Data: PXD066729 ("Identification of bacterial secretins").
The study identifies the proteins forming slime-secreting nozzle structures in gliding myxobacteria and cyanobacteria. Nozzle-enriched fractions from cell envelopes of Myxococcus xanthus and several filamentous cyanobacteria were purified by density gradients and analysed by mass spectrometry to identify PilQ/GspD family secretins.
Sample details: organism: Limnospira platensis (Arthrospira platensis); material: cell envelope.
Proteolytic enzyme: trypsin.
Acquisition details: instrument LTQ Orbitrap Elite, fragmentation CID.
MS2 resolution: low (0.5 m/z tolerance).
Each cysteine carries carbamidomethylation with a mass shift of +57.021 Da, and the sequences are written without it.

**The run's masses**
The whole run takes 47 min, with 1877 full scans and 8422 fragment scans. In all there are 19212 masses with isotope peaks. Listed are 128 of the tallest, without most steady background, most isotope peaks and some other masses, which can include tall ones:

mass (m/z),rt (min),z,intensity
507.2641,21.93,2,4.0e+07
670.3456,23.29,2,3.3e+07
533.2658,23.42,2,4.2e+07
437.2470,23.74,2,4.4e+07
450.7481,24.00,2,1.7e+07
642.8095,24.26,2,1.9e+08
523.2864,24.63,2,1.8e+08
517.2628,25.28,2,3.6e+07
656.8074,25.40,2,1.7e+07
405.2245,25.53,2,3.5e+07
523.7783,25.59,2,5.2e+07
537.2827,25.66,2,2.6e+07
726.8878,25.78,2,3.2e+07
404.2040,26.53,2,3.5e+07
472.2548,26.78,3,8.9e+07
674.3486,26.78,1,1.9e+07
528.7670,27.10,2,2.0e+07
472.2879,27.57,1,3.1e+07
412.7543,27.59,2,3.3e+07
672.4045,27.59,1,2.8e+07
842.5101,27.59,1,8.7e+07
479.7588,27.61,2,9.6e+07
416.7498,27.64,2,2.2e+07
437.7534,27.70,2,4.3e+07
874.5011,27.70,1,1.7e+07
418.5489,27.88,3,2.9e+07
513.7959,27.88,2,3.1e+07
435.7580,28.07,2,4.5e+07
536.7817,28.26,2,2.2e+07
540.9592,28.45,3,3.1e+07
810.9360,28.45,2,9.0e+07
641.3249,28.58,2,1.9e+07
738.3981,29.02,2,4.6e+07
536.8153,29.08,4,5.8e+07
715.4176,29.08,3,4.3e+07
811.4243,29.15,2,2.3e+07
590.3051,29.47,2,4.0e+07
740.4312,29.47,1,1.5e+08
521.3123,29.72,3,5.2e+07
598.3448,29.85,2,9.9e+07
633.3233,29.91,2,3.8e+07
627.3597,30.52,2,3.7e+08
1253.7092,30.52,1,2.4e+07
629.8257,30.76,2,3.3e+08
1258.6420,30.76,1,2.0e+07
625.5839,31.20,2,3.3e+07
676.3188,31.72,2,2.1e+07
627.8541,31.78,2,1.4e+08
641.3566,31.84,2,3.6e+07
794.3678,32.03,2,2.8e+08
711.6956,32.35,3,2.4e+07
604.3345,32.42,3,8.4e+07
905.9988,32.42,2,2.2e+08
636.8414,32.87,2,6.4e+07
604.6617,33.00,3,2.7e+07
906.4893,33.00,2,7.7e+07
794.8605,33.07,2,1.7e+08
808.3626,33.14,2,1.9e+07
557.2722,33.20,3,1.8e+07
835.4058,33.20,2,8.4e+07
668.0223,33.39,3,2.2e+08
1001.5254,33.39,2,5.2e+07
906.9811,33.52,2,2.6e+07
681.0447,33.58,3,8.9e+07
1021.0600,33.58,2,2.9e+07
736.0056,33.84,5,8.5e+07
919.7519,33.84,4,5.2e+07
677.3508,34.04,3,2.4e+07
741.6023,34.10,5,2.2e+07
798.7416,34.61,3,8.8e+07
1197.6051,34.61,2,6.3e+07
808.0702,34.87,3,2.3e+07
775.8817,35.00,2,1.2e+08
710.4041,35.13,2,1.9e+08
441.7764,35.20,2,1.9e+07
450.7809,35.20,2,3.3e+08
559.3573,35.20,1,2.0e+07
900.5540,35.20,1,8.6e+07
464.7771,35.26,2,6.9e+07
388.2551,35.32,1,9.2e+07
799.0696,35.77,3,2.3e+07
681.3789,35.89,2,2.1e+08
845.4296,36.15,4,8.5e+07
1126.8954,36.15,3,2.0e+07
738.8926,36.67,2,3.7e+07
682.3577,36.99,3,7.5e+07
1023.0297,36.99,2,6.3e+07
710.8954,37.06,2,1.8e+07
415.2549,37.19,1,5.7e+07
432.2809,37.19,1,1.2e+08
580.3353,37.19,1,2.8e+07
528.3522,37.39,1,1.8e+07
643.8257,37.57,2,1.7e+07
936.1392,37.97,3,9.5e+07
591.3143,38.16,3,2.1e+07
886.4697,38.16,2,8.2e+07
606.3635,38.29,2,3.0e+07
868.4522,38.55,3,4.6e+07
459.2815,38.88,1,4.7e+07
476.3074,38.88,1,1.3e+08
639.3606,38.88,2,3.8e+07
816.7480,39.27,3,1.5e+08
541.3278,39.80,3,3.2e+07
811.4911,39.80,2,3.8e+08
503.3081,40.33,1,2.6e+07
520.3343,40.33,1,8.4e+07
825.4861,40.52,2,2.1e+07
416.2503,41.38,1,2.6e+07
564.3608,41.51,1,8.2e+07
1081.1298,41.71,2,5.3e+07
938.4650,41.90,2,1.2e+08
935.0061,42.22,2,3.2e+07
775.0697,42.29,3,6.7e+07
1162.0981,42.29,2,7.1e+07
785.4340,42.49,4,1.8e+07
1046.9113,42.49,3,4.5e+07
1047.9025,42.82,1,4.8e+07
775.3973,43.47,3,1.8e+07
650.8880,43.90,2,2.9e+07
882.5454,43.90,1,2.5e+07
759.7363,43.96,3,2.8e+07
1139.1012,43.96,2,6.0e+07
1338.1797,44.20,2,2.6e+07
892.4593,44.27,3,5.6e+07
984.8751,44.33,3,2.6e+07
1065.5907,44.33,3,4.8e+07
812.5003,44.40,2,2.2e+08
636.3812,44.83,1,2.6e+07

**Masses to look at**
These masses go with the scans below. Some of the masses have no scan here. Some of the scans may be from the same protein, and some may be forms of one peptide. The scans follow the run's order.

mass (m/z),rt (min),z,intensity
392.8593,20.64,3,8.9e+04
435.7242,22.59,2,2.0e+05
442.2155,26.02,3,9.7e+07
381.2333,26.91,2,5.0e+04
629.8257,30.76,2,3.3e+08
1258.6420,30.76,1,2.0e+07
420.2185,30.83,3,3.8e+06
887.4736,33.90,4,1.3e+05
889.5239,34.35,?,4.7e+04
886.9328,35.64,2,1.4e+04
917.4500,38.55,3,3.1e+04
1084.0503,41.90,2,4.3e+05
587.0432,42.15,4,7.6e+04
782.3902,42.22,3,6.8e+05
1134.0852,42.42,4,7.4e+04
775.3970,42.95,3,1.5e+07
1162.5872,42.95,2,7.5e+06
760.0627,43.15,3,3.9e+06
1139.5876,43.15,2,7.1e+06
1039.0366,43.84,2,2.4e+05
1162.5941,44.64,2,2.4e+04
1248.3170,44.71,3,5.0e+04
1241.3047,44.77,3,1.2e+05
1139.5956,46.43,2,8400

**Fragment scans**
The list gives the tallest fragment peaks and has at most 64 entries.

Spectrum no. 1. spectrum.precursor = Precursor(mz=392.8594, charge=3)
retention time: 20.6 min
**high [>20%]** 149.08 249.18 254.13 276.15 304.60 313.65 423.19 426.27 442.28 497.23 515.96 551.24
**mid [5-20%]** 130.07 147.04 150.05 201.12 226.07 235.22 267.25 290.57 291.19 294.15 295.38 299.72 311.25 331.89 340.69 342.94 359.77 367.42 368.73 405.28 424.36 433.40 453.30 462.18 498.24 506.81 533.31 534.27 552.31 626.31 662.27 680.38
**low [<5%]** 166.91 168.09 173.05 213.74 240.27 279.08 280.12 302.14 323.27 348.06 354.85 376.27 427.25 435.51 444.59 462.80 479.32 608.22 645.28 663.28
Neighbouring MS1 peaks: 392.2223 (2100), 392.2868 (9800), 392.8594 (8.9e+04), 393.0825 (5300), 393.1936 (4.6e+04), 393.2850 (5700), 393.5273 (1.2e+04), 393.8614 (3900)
Annotated peaks: 147.04 -> y1 +K, 294.15 -> y2 +F, 423.19 -> y3 +E, 551.24 -> y4 +Q, 680.38 -> y5 +E, 340.69 -> y5++, 376.27 -> y6++ +A, 462.18 -> y8++ +GD, 254.13 -> b2 +RP, 311.25 -> b3 +G, 426.27 -> b4 +D, 497.23 -> b5 +A, 249.18 -> b5++, 626.31 -> b6 +E, 313.65 -> b6++, 442.28 -> b8++ +QE, 515.96 -> b9++ +F, 130.07 -> y1-NH3, 533.31 -> y4-H2O, 534.27 -> y4-NH3, 662.27 -> y5-H2O, 453.30 -> y8-H2O++, 608.22 -> b6-H2O, 304.60 -> b6-H2O++, 368.73 -> b7-H2O++, 506.81 -> b9-H2O++, 226.07 -> a2, 276.15 -> y2-H2O or y4++, 424.36 -> y3 13C, 427.25 -> b4 13C, 498.24 -> b5 13C, 552.31 -> y4 13C
Putative IDs:
1. RPGDAEQEFK - moderate
2. RPGDEAQEFK - very low
The order of two neighbouring residues is in doubt.

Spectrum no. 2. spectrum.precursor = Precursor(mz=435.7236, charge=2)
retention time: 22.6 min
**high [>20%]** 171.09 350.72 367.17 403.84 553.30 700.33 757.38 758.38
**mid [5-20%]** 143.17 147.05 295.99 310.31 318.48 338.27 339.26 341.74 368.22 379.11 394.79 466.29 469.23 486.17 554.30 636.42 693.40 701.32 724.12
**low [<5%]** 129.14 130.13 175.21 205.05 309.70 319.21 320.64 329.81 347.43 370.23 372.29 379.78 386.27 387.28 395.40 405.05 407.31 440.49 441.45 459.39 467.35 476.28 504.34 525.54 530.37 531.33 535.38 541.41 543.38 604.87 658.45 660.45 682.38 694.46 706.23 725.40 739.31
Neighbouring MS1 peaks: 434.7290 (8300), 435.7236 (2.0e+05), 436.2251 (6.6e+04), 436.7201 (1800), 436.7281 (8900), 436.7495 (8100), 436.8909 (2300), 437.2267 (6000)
Annotated peaks: 147.05 -> y1 +K, 310.31 -> y2 +Y, 367.17 -> y3 +G, 466.29 -> y4 +V, 553.30 -> y5 +S, 700.33 -> y6 +M(ox), 350.72 -> y6++, 757.38 -> y7 +G, 379.11 -> y7++, 171.09 -> b2 +LG, 504.34 -> b5 +M(ox)SV, 129.14 -> y1-H2O, 535.38 -> y5-H2O, 682.38 -> y6-H2O, 341.74 -> y6-H2O++, 739.31 -> y7-H2O, 486.17 -> b5-H2O, 706.23 -> b7-H2O, 143.17 -> a2, 476.28 -> a5, 368.22 -> y3 13C, 467.35 -> y4 13C, 554.30 -> y5 13C, 701.32 -> y6 13C, 758.38 -> y7 13C
Putative IDs:
1. LGM(ox)SVGYK - very high

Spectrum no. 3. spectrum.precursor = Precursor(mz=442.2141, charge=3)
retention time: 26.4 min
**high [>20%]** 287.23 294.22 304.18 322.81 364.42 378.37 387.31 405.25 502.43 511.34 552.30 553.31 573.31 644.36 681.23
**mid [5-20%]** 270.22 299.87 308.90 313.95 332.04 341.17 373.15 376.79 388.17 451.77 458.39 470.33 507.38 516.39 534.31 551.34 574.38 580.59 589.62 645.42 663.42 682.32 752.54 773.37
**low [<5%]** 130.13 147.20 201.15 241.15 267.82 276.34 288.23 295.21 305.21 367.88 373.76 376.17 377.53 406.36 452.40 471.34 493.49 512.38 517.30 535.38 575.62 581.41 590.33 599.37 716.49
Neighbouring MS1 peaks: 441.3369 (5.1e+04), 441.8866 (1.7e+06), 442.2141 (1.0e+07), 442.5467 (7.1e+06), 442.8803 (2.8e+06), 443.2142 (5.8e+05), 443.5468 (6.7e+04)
Annotated peaks: 147.20 -> y1 +K, 294.22 -> y2 +F, 552.30 -> y4 +Q(deam)E, 681.23 -> y5 +E, 341.17 -> y5++, 376.79 -> y6++ +A, 511.34 -> y9++ +PGD, 304.18 -> b2 +FR, 201.15 -> b3++ +P, 458.39 -> b4 +G, 573.31 -> b5 +D, 287.23 -> b5++, 644.36 -> b6 +A, 322.81 -> b6++, 773.37 -> b7 +E, 387.31 -> b7++, 451.77 -> b8++ +Q(deam), 516.39 -> b9++ +E, 130.13 -> y1-NH3, 405.25 -> y3-H2O, 534.31 -> y4-H2O, 502.43 -> y9-H2O++, 378.37 -> b7-H2O++, 589.62 -> y10++ or b10++, 406.36 -> y3-H2O 13C, 535.38 -> y4-H2O 13C, 553.31 -> y4 13C, 574.38 -> b5 13C, 645.42 -> b6 13C, 682.32 -> y5 13C
Putative IDs:
1. FRPGDAEQ(deam)EFK - moderate
2. FRPGDEAQ(deam)EFK - very low
The order of two neighbouring residues is in doubt.

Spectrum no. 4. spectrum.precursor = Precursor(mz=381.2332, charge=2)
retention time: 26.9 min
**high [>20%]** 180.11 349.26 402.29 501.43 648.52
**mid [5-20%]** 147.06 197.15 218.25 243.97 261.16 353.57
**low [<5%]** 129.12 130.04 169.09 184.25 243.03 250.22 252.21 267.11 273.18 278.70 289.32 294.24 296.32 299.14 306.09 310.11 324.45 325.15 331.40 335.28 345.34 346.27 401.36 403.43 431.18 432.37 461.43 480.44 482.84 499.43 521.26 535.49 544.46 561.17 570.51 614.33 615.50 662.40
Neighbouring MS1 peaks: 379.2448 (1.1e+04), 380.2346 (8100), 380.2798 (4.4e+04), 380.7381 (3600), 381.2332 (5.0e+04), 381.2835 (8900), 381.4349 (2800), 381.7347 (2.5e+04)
Annotated peaks: 147.06 -> y1 +K, 218.25 -> y2 +A, 331.40 -> y3 +L, 402.29 -> y4 +A, 501.43 -> y5 +V, 614.33 -> y6 +L, 261.16 -> b2 +M(ox)L, 544.46 -> b5 +VAL, 615.50 -> b6 +A, 129.12 -> y1-H2O, 403.43 -> y4 13C
Putative IDs:
1. M(ox)LVALAK - very high

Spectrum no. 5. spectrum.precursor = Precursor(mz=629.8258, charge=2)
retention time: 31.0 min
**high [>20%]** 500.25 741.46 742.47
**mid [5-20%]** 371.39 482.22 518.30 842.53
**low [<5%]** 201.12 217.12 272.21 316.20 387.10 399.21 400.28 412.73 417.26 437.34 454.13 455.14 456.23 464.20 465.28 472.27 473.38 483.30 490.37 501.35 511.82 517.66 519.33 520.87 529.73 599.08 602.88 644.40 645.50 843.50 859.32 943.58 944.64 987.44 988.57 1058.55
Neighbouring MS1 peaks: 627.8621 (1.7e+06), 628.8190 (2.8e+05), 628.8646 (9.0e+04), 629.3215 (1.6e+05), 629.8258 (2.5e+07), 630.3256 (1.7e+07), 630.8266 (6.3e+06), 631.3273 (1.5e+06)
Annotated peaks: 272.21 -> y2 +PR, 400.28 -> y3 +Q, 644.40 -> y5 +PF, 741.46 -> y6 +P, 371.39 -> y6++, 842.53 -> y7 +T, 943.58 -> y8 +T, 1058.55 -> y9 +D, 316.20 -> b3 +SLD, 417.26 -> b4 +T, 518.30 -> b5 +T, 987.44 -> b9, 520.87 -> y9-H2O++, 500.25 -> b5-H2O, 501.35 -> b5-H2O 13C, 519.33 -> b5 13C, 645.50 -> y5 13C, 742.47 -> y6 13C, 843.50 -> y7 13C, 944.64 -> y8 13C, 988.57 -> b9 13C
Putative IDs:
1. SLDTTPPFQPR - very high

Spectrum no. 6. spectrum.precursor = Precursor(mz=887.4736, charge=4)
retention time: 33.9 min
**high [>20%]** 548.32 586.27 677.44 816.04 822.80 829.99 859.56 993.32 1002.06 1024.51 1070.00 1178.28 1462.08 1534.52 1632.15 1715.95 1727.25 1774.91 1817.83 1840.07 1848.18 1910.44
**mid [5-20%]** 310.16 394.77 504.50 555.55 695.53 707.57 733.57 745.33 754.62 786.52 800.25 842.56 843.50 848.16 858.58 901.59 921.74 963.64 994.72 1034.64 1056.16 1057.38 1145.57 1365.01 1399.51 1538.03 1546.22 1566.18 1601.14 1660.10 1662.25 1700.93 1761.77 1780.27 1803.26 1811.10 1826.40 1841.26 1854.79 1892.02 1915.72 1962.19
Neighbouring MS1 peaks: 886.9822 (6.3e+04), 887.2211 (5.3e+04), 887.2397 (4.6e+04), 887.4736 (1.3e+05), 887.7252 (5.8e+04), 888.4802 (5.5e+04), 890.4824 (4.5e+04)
Annotated peaks: none made
Putative IDs: unassigned

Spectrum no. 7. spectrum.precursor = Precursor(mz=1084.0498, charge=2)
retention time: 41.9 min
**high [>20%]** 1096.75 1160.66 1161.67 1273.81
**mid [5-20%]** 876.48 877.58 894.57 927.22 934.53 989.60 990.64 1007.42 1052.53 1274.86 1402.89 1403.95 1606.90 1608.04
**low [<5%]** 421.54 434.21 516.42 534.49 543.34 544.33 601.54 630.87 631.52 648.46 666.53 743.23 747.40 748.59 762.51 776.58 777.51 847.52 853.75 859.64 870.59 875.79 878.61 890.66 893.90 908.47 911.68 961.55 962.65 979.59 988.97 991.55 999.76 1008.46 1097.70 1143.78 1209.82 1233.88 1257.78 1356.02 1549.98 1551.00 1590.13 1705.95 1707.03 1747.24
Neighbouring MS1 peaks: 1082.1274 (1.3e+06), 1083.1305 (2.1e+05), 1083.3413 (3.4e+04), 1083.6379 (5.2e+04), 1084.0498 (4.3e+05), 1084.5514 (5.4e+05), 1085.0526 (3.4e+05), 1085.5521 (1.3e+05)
Annotated peaks: 534.49 -> y4, 648.46 -> y5 +N, 776.58 -> y6 +Q, 847.52 -> y7 +A, 934.53 -> y8 +S, 1160.66 -> y10 +PE, 1273.81 -> y11 +L, 1402.89 -> y12 +E, 1549.98 -> y13 +F, 1606.90 -> y14 +G, 1705.95 -> y15 +V, 927.22 -> y16++ +F, 894.57 -> b8, 516.42 -> y4-H2O, 631.52 -> y5-NH3, 543.34 -> b5-H2O, 601.54 -> b6-NH3, 747.40 -> b7-H2O, 748.59 -> b7-NH3, 876.48 -> b8-H2O, 877.58 -> b8-NH3, 989.60 -> b9-H2O, 990.64 -> b9-NH3, 979.59 -> a9, 878.61 -> b8-NH3 13C, 991.55 -> b9-NH3 13C, 1161.67 -> y10 13C, 1274.86 -> y11 13C, 1403.95 -> y12 13C, 1551.00 -> y13 13C, 1608.04 -> y14 13C, 1707.03 -> y15 13C
Putative IDs:
1. NTVFVGFELPESAQNIVM(ox)R - very high

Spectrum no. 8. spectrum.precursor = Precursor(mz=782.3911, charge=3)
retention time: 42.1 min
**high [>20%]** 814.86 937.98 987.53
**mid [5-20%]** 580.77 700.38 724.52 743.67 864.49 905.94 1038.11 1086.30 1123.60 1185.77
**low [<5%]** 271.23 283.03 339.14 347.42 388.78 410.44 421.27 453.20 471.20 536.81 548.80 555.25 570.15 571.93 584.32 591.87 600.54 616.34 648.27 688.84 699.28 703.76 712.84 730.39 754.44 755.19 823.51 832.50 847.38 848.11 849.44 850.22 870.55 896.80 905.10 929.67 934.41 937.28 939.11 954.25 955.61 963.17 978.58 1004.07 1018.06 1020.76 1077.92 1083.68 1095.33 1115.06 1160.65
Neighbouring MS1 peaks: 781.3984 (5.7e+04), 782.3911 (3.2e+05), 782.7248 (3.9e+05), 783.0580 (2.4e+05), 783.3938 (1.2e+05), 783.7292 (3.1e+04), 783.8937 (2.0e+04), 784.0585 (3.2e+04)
Against scan 7, this peptide measures about 178.07 Da heavier. Shared peaks include scan 7's y5, y8 and y10.
Annotated peaks: 421.27 -> y3 +VM(ox)R, 648.27 -> y5 +NI, 934.41 -> y8 +SAQ, 1160.65 -> y10 +PE, 580.77 -> y10++, 712.84 -> y12++ +E(na)L, 814.86 -> y14++ +GF, 864.49 -> y15++ +V, 937.98 -> y16++ +F, 987.53 -> y17++ +V, 1038.11 -> y18++ +T, 1123.60 -> y20++ +GN, 271.23 -> b3 +VGN, 471.20 -> b5 +TV, 536.81 -> b10++, 1185.77 -> b11 +L, 905.94 -> b17++, 963.17 -> b18++ +I, 453.20 -> b5-H2O, 700.38 -> b7-NH3
Putative IDs:
1. VGNTVFVGFELPESAQNIVM(ox)R plus a sodium ion in place of a proton (+21.982 Da), site not determined - high

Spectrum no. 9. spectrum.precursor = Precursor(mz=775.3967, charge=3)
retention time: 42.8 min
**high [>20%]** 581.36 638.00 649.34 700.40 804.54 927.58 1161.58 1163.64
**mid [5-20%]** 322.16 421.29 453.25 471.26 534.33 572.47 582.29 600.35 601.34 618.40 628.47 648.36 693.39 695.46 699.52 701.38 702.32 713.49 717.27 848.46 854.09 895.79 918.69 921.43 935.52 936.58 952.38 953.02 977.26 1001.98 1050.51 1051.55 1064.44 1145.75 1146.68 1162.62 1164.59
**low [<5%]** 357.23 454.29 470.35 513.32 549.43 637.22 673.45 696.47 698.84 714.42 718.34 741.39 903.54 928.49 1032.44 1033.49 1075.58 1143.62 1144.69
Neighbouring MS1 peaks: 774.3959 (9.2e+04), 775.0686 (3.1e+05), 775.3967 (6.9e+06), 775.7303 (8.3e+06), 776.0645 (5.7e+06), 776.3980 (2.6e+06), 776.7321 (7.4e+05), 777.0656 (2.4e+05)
Relative to scan 8, the neutral mass is about 20.98 Da lighter. Recurring here: scan 8's b5 and y3. Shifted by that mass, divided by the ion's charge: that scan's b18++ to 952.38, y14++ to 804.54, y15++ to 854.09, y16++ to 927.58, y17++ to 977.26.
Annotated peaks: 322.16 -> y2 +M(ox)R, 421.29 -> y3 +V, 534.33 -> y4 +I, 649.34 -> y5 +N(deam), 848.46 -> y7 +AQ, 935.52 -> y8 +S, 1064.44 -> y9 +E, 1161.58 -> y10 +P, 581.36 -> y10++, 638.00 -> y11++ +L, 804.54 -> y14++ +GFE, 854.09 -> y15++ +V, 927.58 -> y16++ +F, 977.26 -> y17++ +V, 471.26 -> b5, 618.40 -> b6 +F, 717.27 -> b7 +V, 921.43 -> b9 +GF, 1050.51 -> b10 +E, 1163.64 -> b11 +L, 695.46 -> b13++ +PE, 952.38 -> b18++, 1001.98 -> b19++ +V, 572.47 -> y10-H2O++, 693.39 -> y12-H2O++, 918.69 -> y16-H2O++, 453.25 -> b5-H2O, 600.35 -> b6-H2O, 601.34 -> b6-NH3, 700.40 -> b7-NH3, 903.54 -> b9-H2O, 701.38 -> b7-NH3 13C, 718.34 -> b7 13C, 936.58 -> y8 13C, 1051.55 -> b10 13C, 1162.62 -> y10 13C, 1164.59 -> b11 13C
Putative IDs:
1. VGNTVFVGFELPESAQN(deam)IVM(ox)R - low
2. VGNTVFVGFELPESAQ(deam)NIVM(ox)R - low
The site of the modification is ambiguous.

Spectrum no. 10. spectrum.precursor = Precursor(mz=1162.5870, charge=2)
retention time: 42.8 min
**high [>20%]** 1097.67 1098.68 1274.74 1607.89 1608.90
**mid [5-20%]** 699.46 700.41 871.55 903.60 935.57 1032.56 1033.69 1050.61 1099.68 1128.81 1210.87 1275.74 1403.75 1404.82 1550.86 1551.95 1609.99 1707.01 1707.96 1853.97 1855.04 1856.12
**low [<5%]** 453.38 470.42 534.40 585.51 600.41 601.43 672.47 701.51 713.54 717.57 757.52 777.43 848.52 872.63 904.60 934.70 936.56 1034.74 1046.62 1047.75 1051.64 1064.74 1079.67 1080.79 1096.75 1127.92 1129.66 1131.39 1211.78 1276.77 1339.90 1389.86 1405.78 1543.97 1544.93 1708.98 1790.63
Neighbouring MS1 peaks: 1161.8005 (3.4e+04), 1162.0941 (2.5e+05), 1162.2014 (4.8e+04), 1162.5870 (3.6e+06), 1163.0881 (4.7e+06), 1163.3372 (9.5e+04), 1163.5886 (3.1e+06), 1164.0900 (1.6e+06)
Annotated peaks: 534.40 -> y4, 777.43 -> y6 +QN(deam), 848.52 -> y7 +A, 935.57 -> y8 +S, 1064.74 -> y9 +E, 1274.74 -> y11 +LP, 1403.75 -> y12 +E, 1550.86 -> y13 +F, 1607.89 -> y14 +G, 1707.01 -> y15 +V, 1853.97 -> y16 +F, 717.57 -> b7, 1050.61 -> b10 +GFE, 1389.86 -> b13 +LPE, 1046.62 -> y9-H2O, 453.38 -> b5-H2O, 600.41 -> b6-H2O, 699.46 -> b7-H2O, 700.41 -> b7-NH3, 757.52 -> b8-NH3, 903.60 -> b9-H2O, 1032.56 -> b10-H2O, 1033.69 -> b10-NH3, 701.51 -> b7-NH3 13C, 936.56 -> y8 13C, 1034.74 -> b10-NH3 13C, 1047.75 -> y9-H2O 13C, 1051.64 -> b10 13C, 1275.74 -> y11 13C, 1404.82 -> y12 13C, 1551.95 -> y13 13C, 1608.90 -> y14 13C, 1707.96 -> y15 13C, 1855.04 -> y16 13C
Putative IDs:
1. VGNTVFVGFELPESAQN(deam)IVM(ox)R - low
2. VGNTVFVGFELPESAQ(deam)NIVM(ox)R - low
The site of the modification is ambiguous.

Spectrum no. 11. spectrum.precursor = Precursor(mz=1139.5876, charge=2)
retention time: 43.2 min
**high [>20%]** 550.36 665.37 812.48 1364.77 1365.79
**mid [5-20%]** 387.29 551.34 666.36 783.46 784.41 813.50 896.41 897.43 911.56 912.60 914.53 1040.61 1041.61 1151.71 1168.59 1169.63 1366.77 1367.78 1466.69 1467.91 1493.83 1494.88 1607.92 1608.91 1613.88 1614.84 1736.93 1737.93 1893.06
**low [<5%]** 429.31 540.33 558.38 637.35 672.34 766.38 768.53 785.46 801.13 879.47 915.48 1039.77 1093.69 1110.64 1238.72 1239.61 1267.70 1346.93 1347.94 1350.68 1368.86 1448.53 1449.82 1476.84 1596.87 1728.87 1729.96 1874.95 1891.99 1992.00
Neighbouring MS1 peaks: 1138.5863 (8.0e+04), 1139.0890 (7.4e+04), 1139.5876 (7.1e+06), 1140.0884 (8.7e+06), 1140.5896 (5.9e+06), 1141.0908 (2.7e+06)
Annotated peaks: 387.29 -> y3 +VLR, 550.36 -> y4 +Y, 665.37 -> y5 +N(deam), 812.48 -> y6 +F, 911.56 -> y7 +V, 1040.61 -> y8 +E, 1168.59 -> y9 +Q, 1267.70 -> y10 +V, 1364.77 -> y11 +P, 1493.83 -> y12 +E, 1607.92 -> y13 +N, 1736.93 -> y14 +E, 1039.77 -> y17++ +LDI, 429.31 -> b4, 785.46 -> b7 +IEN, 914.53 -> b8 +E, 1110.64 -> b10 +PV, 1238.72 -> b11 +Q, 1466.69 -> b13 +EV, 1613.88 -> b14 +F, 1728.87 -> b15 +N(deam), 1891.99 -> b16 +Y, 1151.71 -> y9-NH3, 1476.84 -> y12-NH3, 768.53 -> b7-NH3, 896.41 -> b8-H2O, 897.43 -> b8-NH3, 1093.69 -> b10-NH3, 1350.68 -> b12-NH3, 1449.82 -> b13-NH3, 1596.87 -> b14-NH3, 1874.95 -> b16-NH3, 551.34 -> y4 13C, 666.36 -> y5 13C, 813.50 -> y6 13C, 912.60 -> y7 13C, 915.48 -> b8 13C, 1041.61 -> y8 13C, 1169.63 -> y9 13C, 1239.61 -> b11 13C, 1365.79 -> y11 13C, 1494.88 -> y12 13C, 1608.91 -> y13 13C, 1614.84 -> b14 13C, 1729.96 -> b15 13C, 1737.93 -> y14 13C
Putative IDs:
1. ISLDIENEPVQEVFN(deam)YVLR - very high

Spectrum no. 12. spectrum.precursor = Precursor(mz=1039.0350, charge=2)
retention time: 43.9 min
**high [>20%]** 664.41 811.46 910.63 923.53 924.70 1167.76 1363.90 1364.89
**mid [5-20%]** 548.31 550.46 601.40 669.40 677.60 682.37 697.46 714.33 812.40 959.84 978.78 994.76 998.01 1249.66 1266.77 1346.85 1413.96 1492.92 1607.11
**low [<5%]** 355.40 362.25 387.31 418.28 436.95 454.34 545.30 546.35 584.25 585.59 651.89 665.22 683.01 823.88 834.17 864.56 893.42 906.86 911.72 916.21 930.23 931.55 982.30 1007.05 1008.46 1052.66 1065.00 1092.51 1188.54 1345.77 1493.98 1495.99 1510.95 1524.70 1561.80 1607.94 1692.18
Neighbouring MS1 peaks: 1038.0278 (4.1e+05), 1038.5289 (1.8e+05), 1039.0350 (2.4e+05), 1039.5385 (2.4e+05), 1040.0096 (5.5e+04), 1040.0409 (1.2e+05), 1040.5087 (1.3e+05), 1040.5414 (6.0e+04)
Annotated peaks: 387.31 -> y3 +VLR, 550.46 -> y4 +Y, 664.41 -> y5 +N, 1167.76 -> y9, 1363.90 -> y11 +PV, 1492.92 -> y12 +E, 1607.11 -> y13 +N, 585.59 -> b5, 714.33 -> b6 +E, 1413.96 -> b12, 1345.77 -> y11-H2O, 1346.85 -> y11-NH3, 697.46 -> b6-NH3, 1510.95 -> b13-NH3, 811.46 -> b7 or y6, 910.63 -> y7 or b8, 1249.66 -> b11-NH3 or y10-NH3, 1266.77 -> b11 or y10, 665.22 -> y5 13C, 1364.89 -> y11 13C, 1493.98 -> y12 13C, 1607.94 -> y13 13C
Putative IDs:
1. LDIENEPVQEVFNYVLR - very high

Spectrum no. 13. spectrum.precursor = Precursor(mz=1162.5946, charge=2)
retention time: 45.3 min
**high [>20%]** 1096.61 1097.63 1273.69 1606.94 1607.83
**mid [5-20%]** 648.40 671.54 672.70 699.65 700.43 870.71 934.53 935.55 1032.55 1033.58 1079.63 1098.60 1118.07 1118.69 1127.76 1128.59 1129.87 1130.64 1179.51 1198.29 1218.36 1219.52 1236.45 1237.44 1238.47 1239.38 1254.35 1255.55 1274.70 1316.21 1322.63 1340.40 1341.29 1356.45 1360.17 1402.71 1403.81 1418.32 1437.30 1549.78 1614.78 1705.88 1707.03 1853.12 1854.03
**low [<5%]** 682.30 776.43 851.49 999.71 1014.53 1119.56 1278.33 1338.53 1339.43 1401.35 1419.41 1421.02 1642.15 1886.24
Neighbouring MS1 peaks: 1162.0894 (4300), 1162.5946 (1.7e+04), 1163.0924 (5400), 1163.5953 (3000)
Annotated peaks: 648.40 -> y5, 776.43 -> y6 +Q, 934.53 -> y8 +SA, 1273.69 -> y11 +LPE, 1402.71 -> y12 +E, 1549.78 -> y13 +F, 1606.94 -> y14 +G, 1705.88 -> y15 +V, 1853.12 -> y16 +F, 1032.55 -> b10-H2O, 935.55 -> y8 13C, 1274.70 -> y11 13C, 1403.81 -> y12 13C, 1607.83 -> y14 13C, 1707.03 -> y15 13C, 1854.03 -> y16 13C
Putative IDs:
1. VGNTVFVGFELPESAQNIVM(ox)R at M+1 - high

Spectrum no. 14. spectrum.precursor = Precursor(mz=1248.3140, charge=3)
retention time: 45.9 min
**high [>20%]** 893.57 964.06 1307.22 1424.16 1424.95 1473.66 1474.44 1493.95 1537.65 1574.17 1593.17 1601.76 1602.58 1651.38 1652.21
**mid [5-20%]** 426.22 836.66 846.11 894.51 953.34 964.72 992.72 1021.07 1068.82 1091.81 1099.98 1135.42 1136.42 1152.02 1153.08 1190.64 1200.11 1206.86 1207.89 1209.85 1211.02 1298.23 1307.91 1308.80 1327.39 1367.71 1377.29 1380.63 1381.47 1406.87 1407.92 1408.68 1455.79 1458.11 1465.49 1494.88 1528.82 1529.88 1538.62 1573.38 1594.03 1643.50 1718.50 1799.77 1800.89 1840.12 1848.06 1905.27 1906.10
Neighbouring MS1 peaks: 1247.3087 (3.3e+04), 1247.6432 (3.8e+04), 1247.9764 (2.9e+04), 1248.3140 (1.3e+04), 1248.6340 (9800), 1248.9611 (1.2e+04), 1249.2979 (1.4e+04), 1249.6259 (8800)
Annotated peaks: none made
Putative IDs: no confident match

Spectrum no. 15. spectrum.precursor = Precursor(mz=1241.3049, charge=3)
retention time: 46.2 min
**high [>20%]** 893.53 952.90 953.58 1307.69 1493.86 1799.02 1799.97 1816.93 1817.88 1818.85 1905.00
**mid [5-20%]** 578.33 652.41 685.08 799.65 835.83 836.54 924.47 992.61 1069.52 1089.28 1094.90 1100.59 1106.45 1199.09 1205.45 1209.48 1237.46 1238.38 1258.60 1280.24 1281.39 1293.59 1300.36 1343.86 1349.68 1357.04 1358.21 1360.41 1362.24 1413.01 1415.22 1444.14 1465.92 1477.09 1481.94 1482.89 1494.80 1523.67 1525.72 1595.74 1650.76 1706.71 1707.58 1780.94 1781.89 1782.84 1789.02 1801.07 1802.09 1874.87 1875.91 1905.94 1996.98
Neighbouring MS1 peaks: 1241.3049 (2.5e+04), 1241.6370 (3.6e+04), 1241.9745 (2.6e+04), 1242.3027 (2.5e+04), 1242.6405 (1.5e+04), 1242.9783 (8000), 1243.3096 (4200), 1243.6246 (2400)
Annotated peaks: 836.54 -> y7, 893.53 -> y8 +G, 992.61 -> y9 +V, 1307.69 -> y12 +TDV, 1493.86 -> y14 +SV, 924.47 -> y18++, 1905.00 -> y19 +G, 952.90 -> y19++, 1413.01 -> y28++, 1817.88 -> b19, 1874.87 -> b20 +G, 1258.60 -> b27++, 1415.22 -> b30++ +DVV, 1444.14 -> b31++ +G, 1650.76 -> b35++, 1706.71 -> b36++ +L, 1360.41 -> y27-H2O++, 1799.97 -> b19-H2O, 1199.09 -> b26-H2O++, 1494.80 -> y14 13C, 1801.07 -> b19-H2O 13C, 1818.85 -> b19 13C, 1875.91 -> b20 13C, 1905.94 -> y19 13C
Putative IDs:
1. N(deam)GDGVVGAQVSFLTEAGTIGPSAVSVTDVVGNAEVLYK - very low
2. NGDGVVGAQ(deam)VSFLTEAGTIGPSAVSVTDVVGNAEVLYK - very low
The site of the modification is ambiguous.

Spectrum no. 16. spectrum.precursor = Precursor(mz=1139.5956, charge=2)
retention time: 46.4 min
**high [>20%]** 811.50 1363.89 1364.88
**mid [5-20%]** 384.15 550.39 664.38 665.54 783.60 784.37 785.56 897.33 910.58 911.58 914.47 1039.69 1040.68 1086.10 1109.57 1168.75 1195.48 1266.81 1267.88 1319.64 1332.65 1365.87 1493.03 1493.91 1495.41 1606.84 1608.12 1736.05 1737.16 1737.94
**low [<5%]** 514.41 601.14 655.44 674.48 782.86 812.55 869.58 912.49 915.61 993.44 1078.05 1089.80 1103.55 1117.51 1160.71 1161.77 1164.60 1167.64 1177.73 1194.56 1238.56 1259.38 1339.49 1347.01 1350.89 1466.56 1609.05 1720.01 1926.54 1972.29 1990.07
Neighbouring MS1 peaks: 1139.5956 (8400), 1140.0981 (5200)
Annotated peaks: 550.39 -> y4, 664.38 -> y5 +N, 811.50 -> y6 +F, 910.58 -> y7 +V, 1039.69 -> y8 +E, 1167.64 -> y9 +Q, 1266.81 -> y10 +V, 1363.89 -> y11 +P, 1493.03 -> y12 +E, 1606.84 -> y13 +N, 1736.05 -> y14 +E, 914.47 -> b8, 1238.56 -> b11 +PVQ, 1990.07 -> b17, 897.33 -> b8-NH3, 993.44 -> b9-H2O, 1350.89 -> b12-NH3, 514.41 -> a5, 812.55 -> y6 13C, 911.58 -> y7 13C, 915.61 -> b8 13C, 1040.68 -> y8 13C, 1267.88 -> y10 13C, 1364.88 -> y11 13C, 1493.91 -> y12 13C, 1737.16 -> y14 13C
Putative IDs:
1. ISLDIENEPVQEVFNYVLR at M+1 - very high

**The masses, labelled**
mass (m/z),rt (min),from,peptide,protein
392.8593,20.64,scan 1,RPGDAEQEFK (uncertain),-
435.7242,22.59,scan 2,LGM(ox)SVGYK,Outer membrane protein beta-barrel domain-containing protein (Q1D0J9)
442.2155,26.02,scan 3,FRPGDAEQ(deam)EFK (uncertain),-
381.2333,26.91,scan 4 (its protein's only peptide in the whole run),M(ox)LVALAK,Zinc-binding dehydrogenase (A0A7Y4MRT6) (rests on one peptide)
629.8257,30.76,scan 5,SLDTTPPFQPR,pilQ
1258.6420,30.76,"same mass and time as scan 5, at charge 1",SLDTTPPFQPR,pilQ
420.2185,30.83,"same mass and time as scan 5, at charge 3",SLDTTPPFQPR,pilQ
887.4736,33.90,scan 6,unlabelled,-
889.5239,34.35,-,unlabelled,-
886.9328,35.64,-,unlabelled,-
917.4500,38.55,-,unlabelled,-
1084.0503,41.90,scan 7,NTVFVGFELPESAQNIVM(ox)R,pilQ
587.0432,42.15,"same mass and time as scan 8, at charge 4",VGNTVFVGFELPESAQNIVM(ox)R + a sodium ion in place of a proton (+21.982 Da) (site open),pilQ
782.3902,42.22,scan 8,"VGNTVFVGFELPESAQNIVM(ox)R, carrying a sodium ion in place of a proton (+21.982 Da) at an undetermined site",pilQ
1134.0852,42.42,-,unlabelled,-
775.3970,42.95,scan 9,VGNTVFVGFELPESAQN(deam)IVM(ox)R (site uncertain),pilQ
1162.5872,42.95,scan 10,VGNTVFVGFELPESAQN(deam)IVM(ox)R (site uncertain),pilQ
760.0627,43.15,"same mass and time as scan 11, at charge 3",ISLDIENEPVQEVFN(deam)YVLR,pilQ
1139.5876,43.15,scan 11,ISLDIENEPVQEVFN(deam)YVLR,pilQ
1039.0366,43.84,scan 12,LDIENEPVQEVFNYVLR,pilQ
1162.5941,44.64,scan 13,VGNTVFVGFELPESAQNIVM(ox)R at M+1,pilQ
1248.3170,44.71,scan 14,unlabelled,-
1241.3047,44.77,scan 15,N(deam)GDGVVGAQVSFLTEAGTIGPSAVSVTDVVGNAEVLYK (only a guess),"Lipoprotein (Q1D8U6), if the peptide is right"
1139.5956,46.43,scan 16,ISLDIENEPVQEVFNYVLR at M+1,pilQ

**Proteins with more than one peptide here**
- Scans 5, 7, 8, 9, 10, 11, 12, 13 and 16: 5 peptides of Bifunctional pilus assembly protein PilQ/type II secretion pathway protein D (pilQ, A0A5M3T0T7, Limnospira platensis). These scans cover residues 202-212, 291-309 and 318-338 of its 785 residues.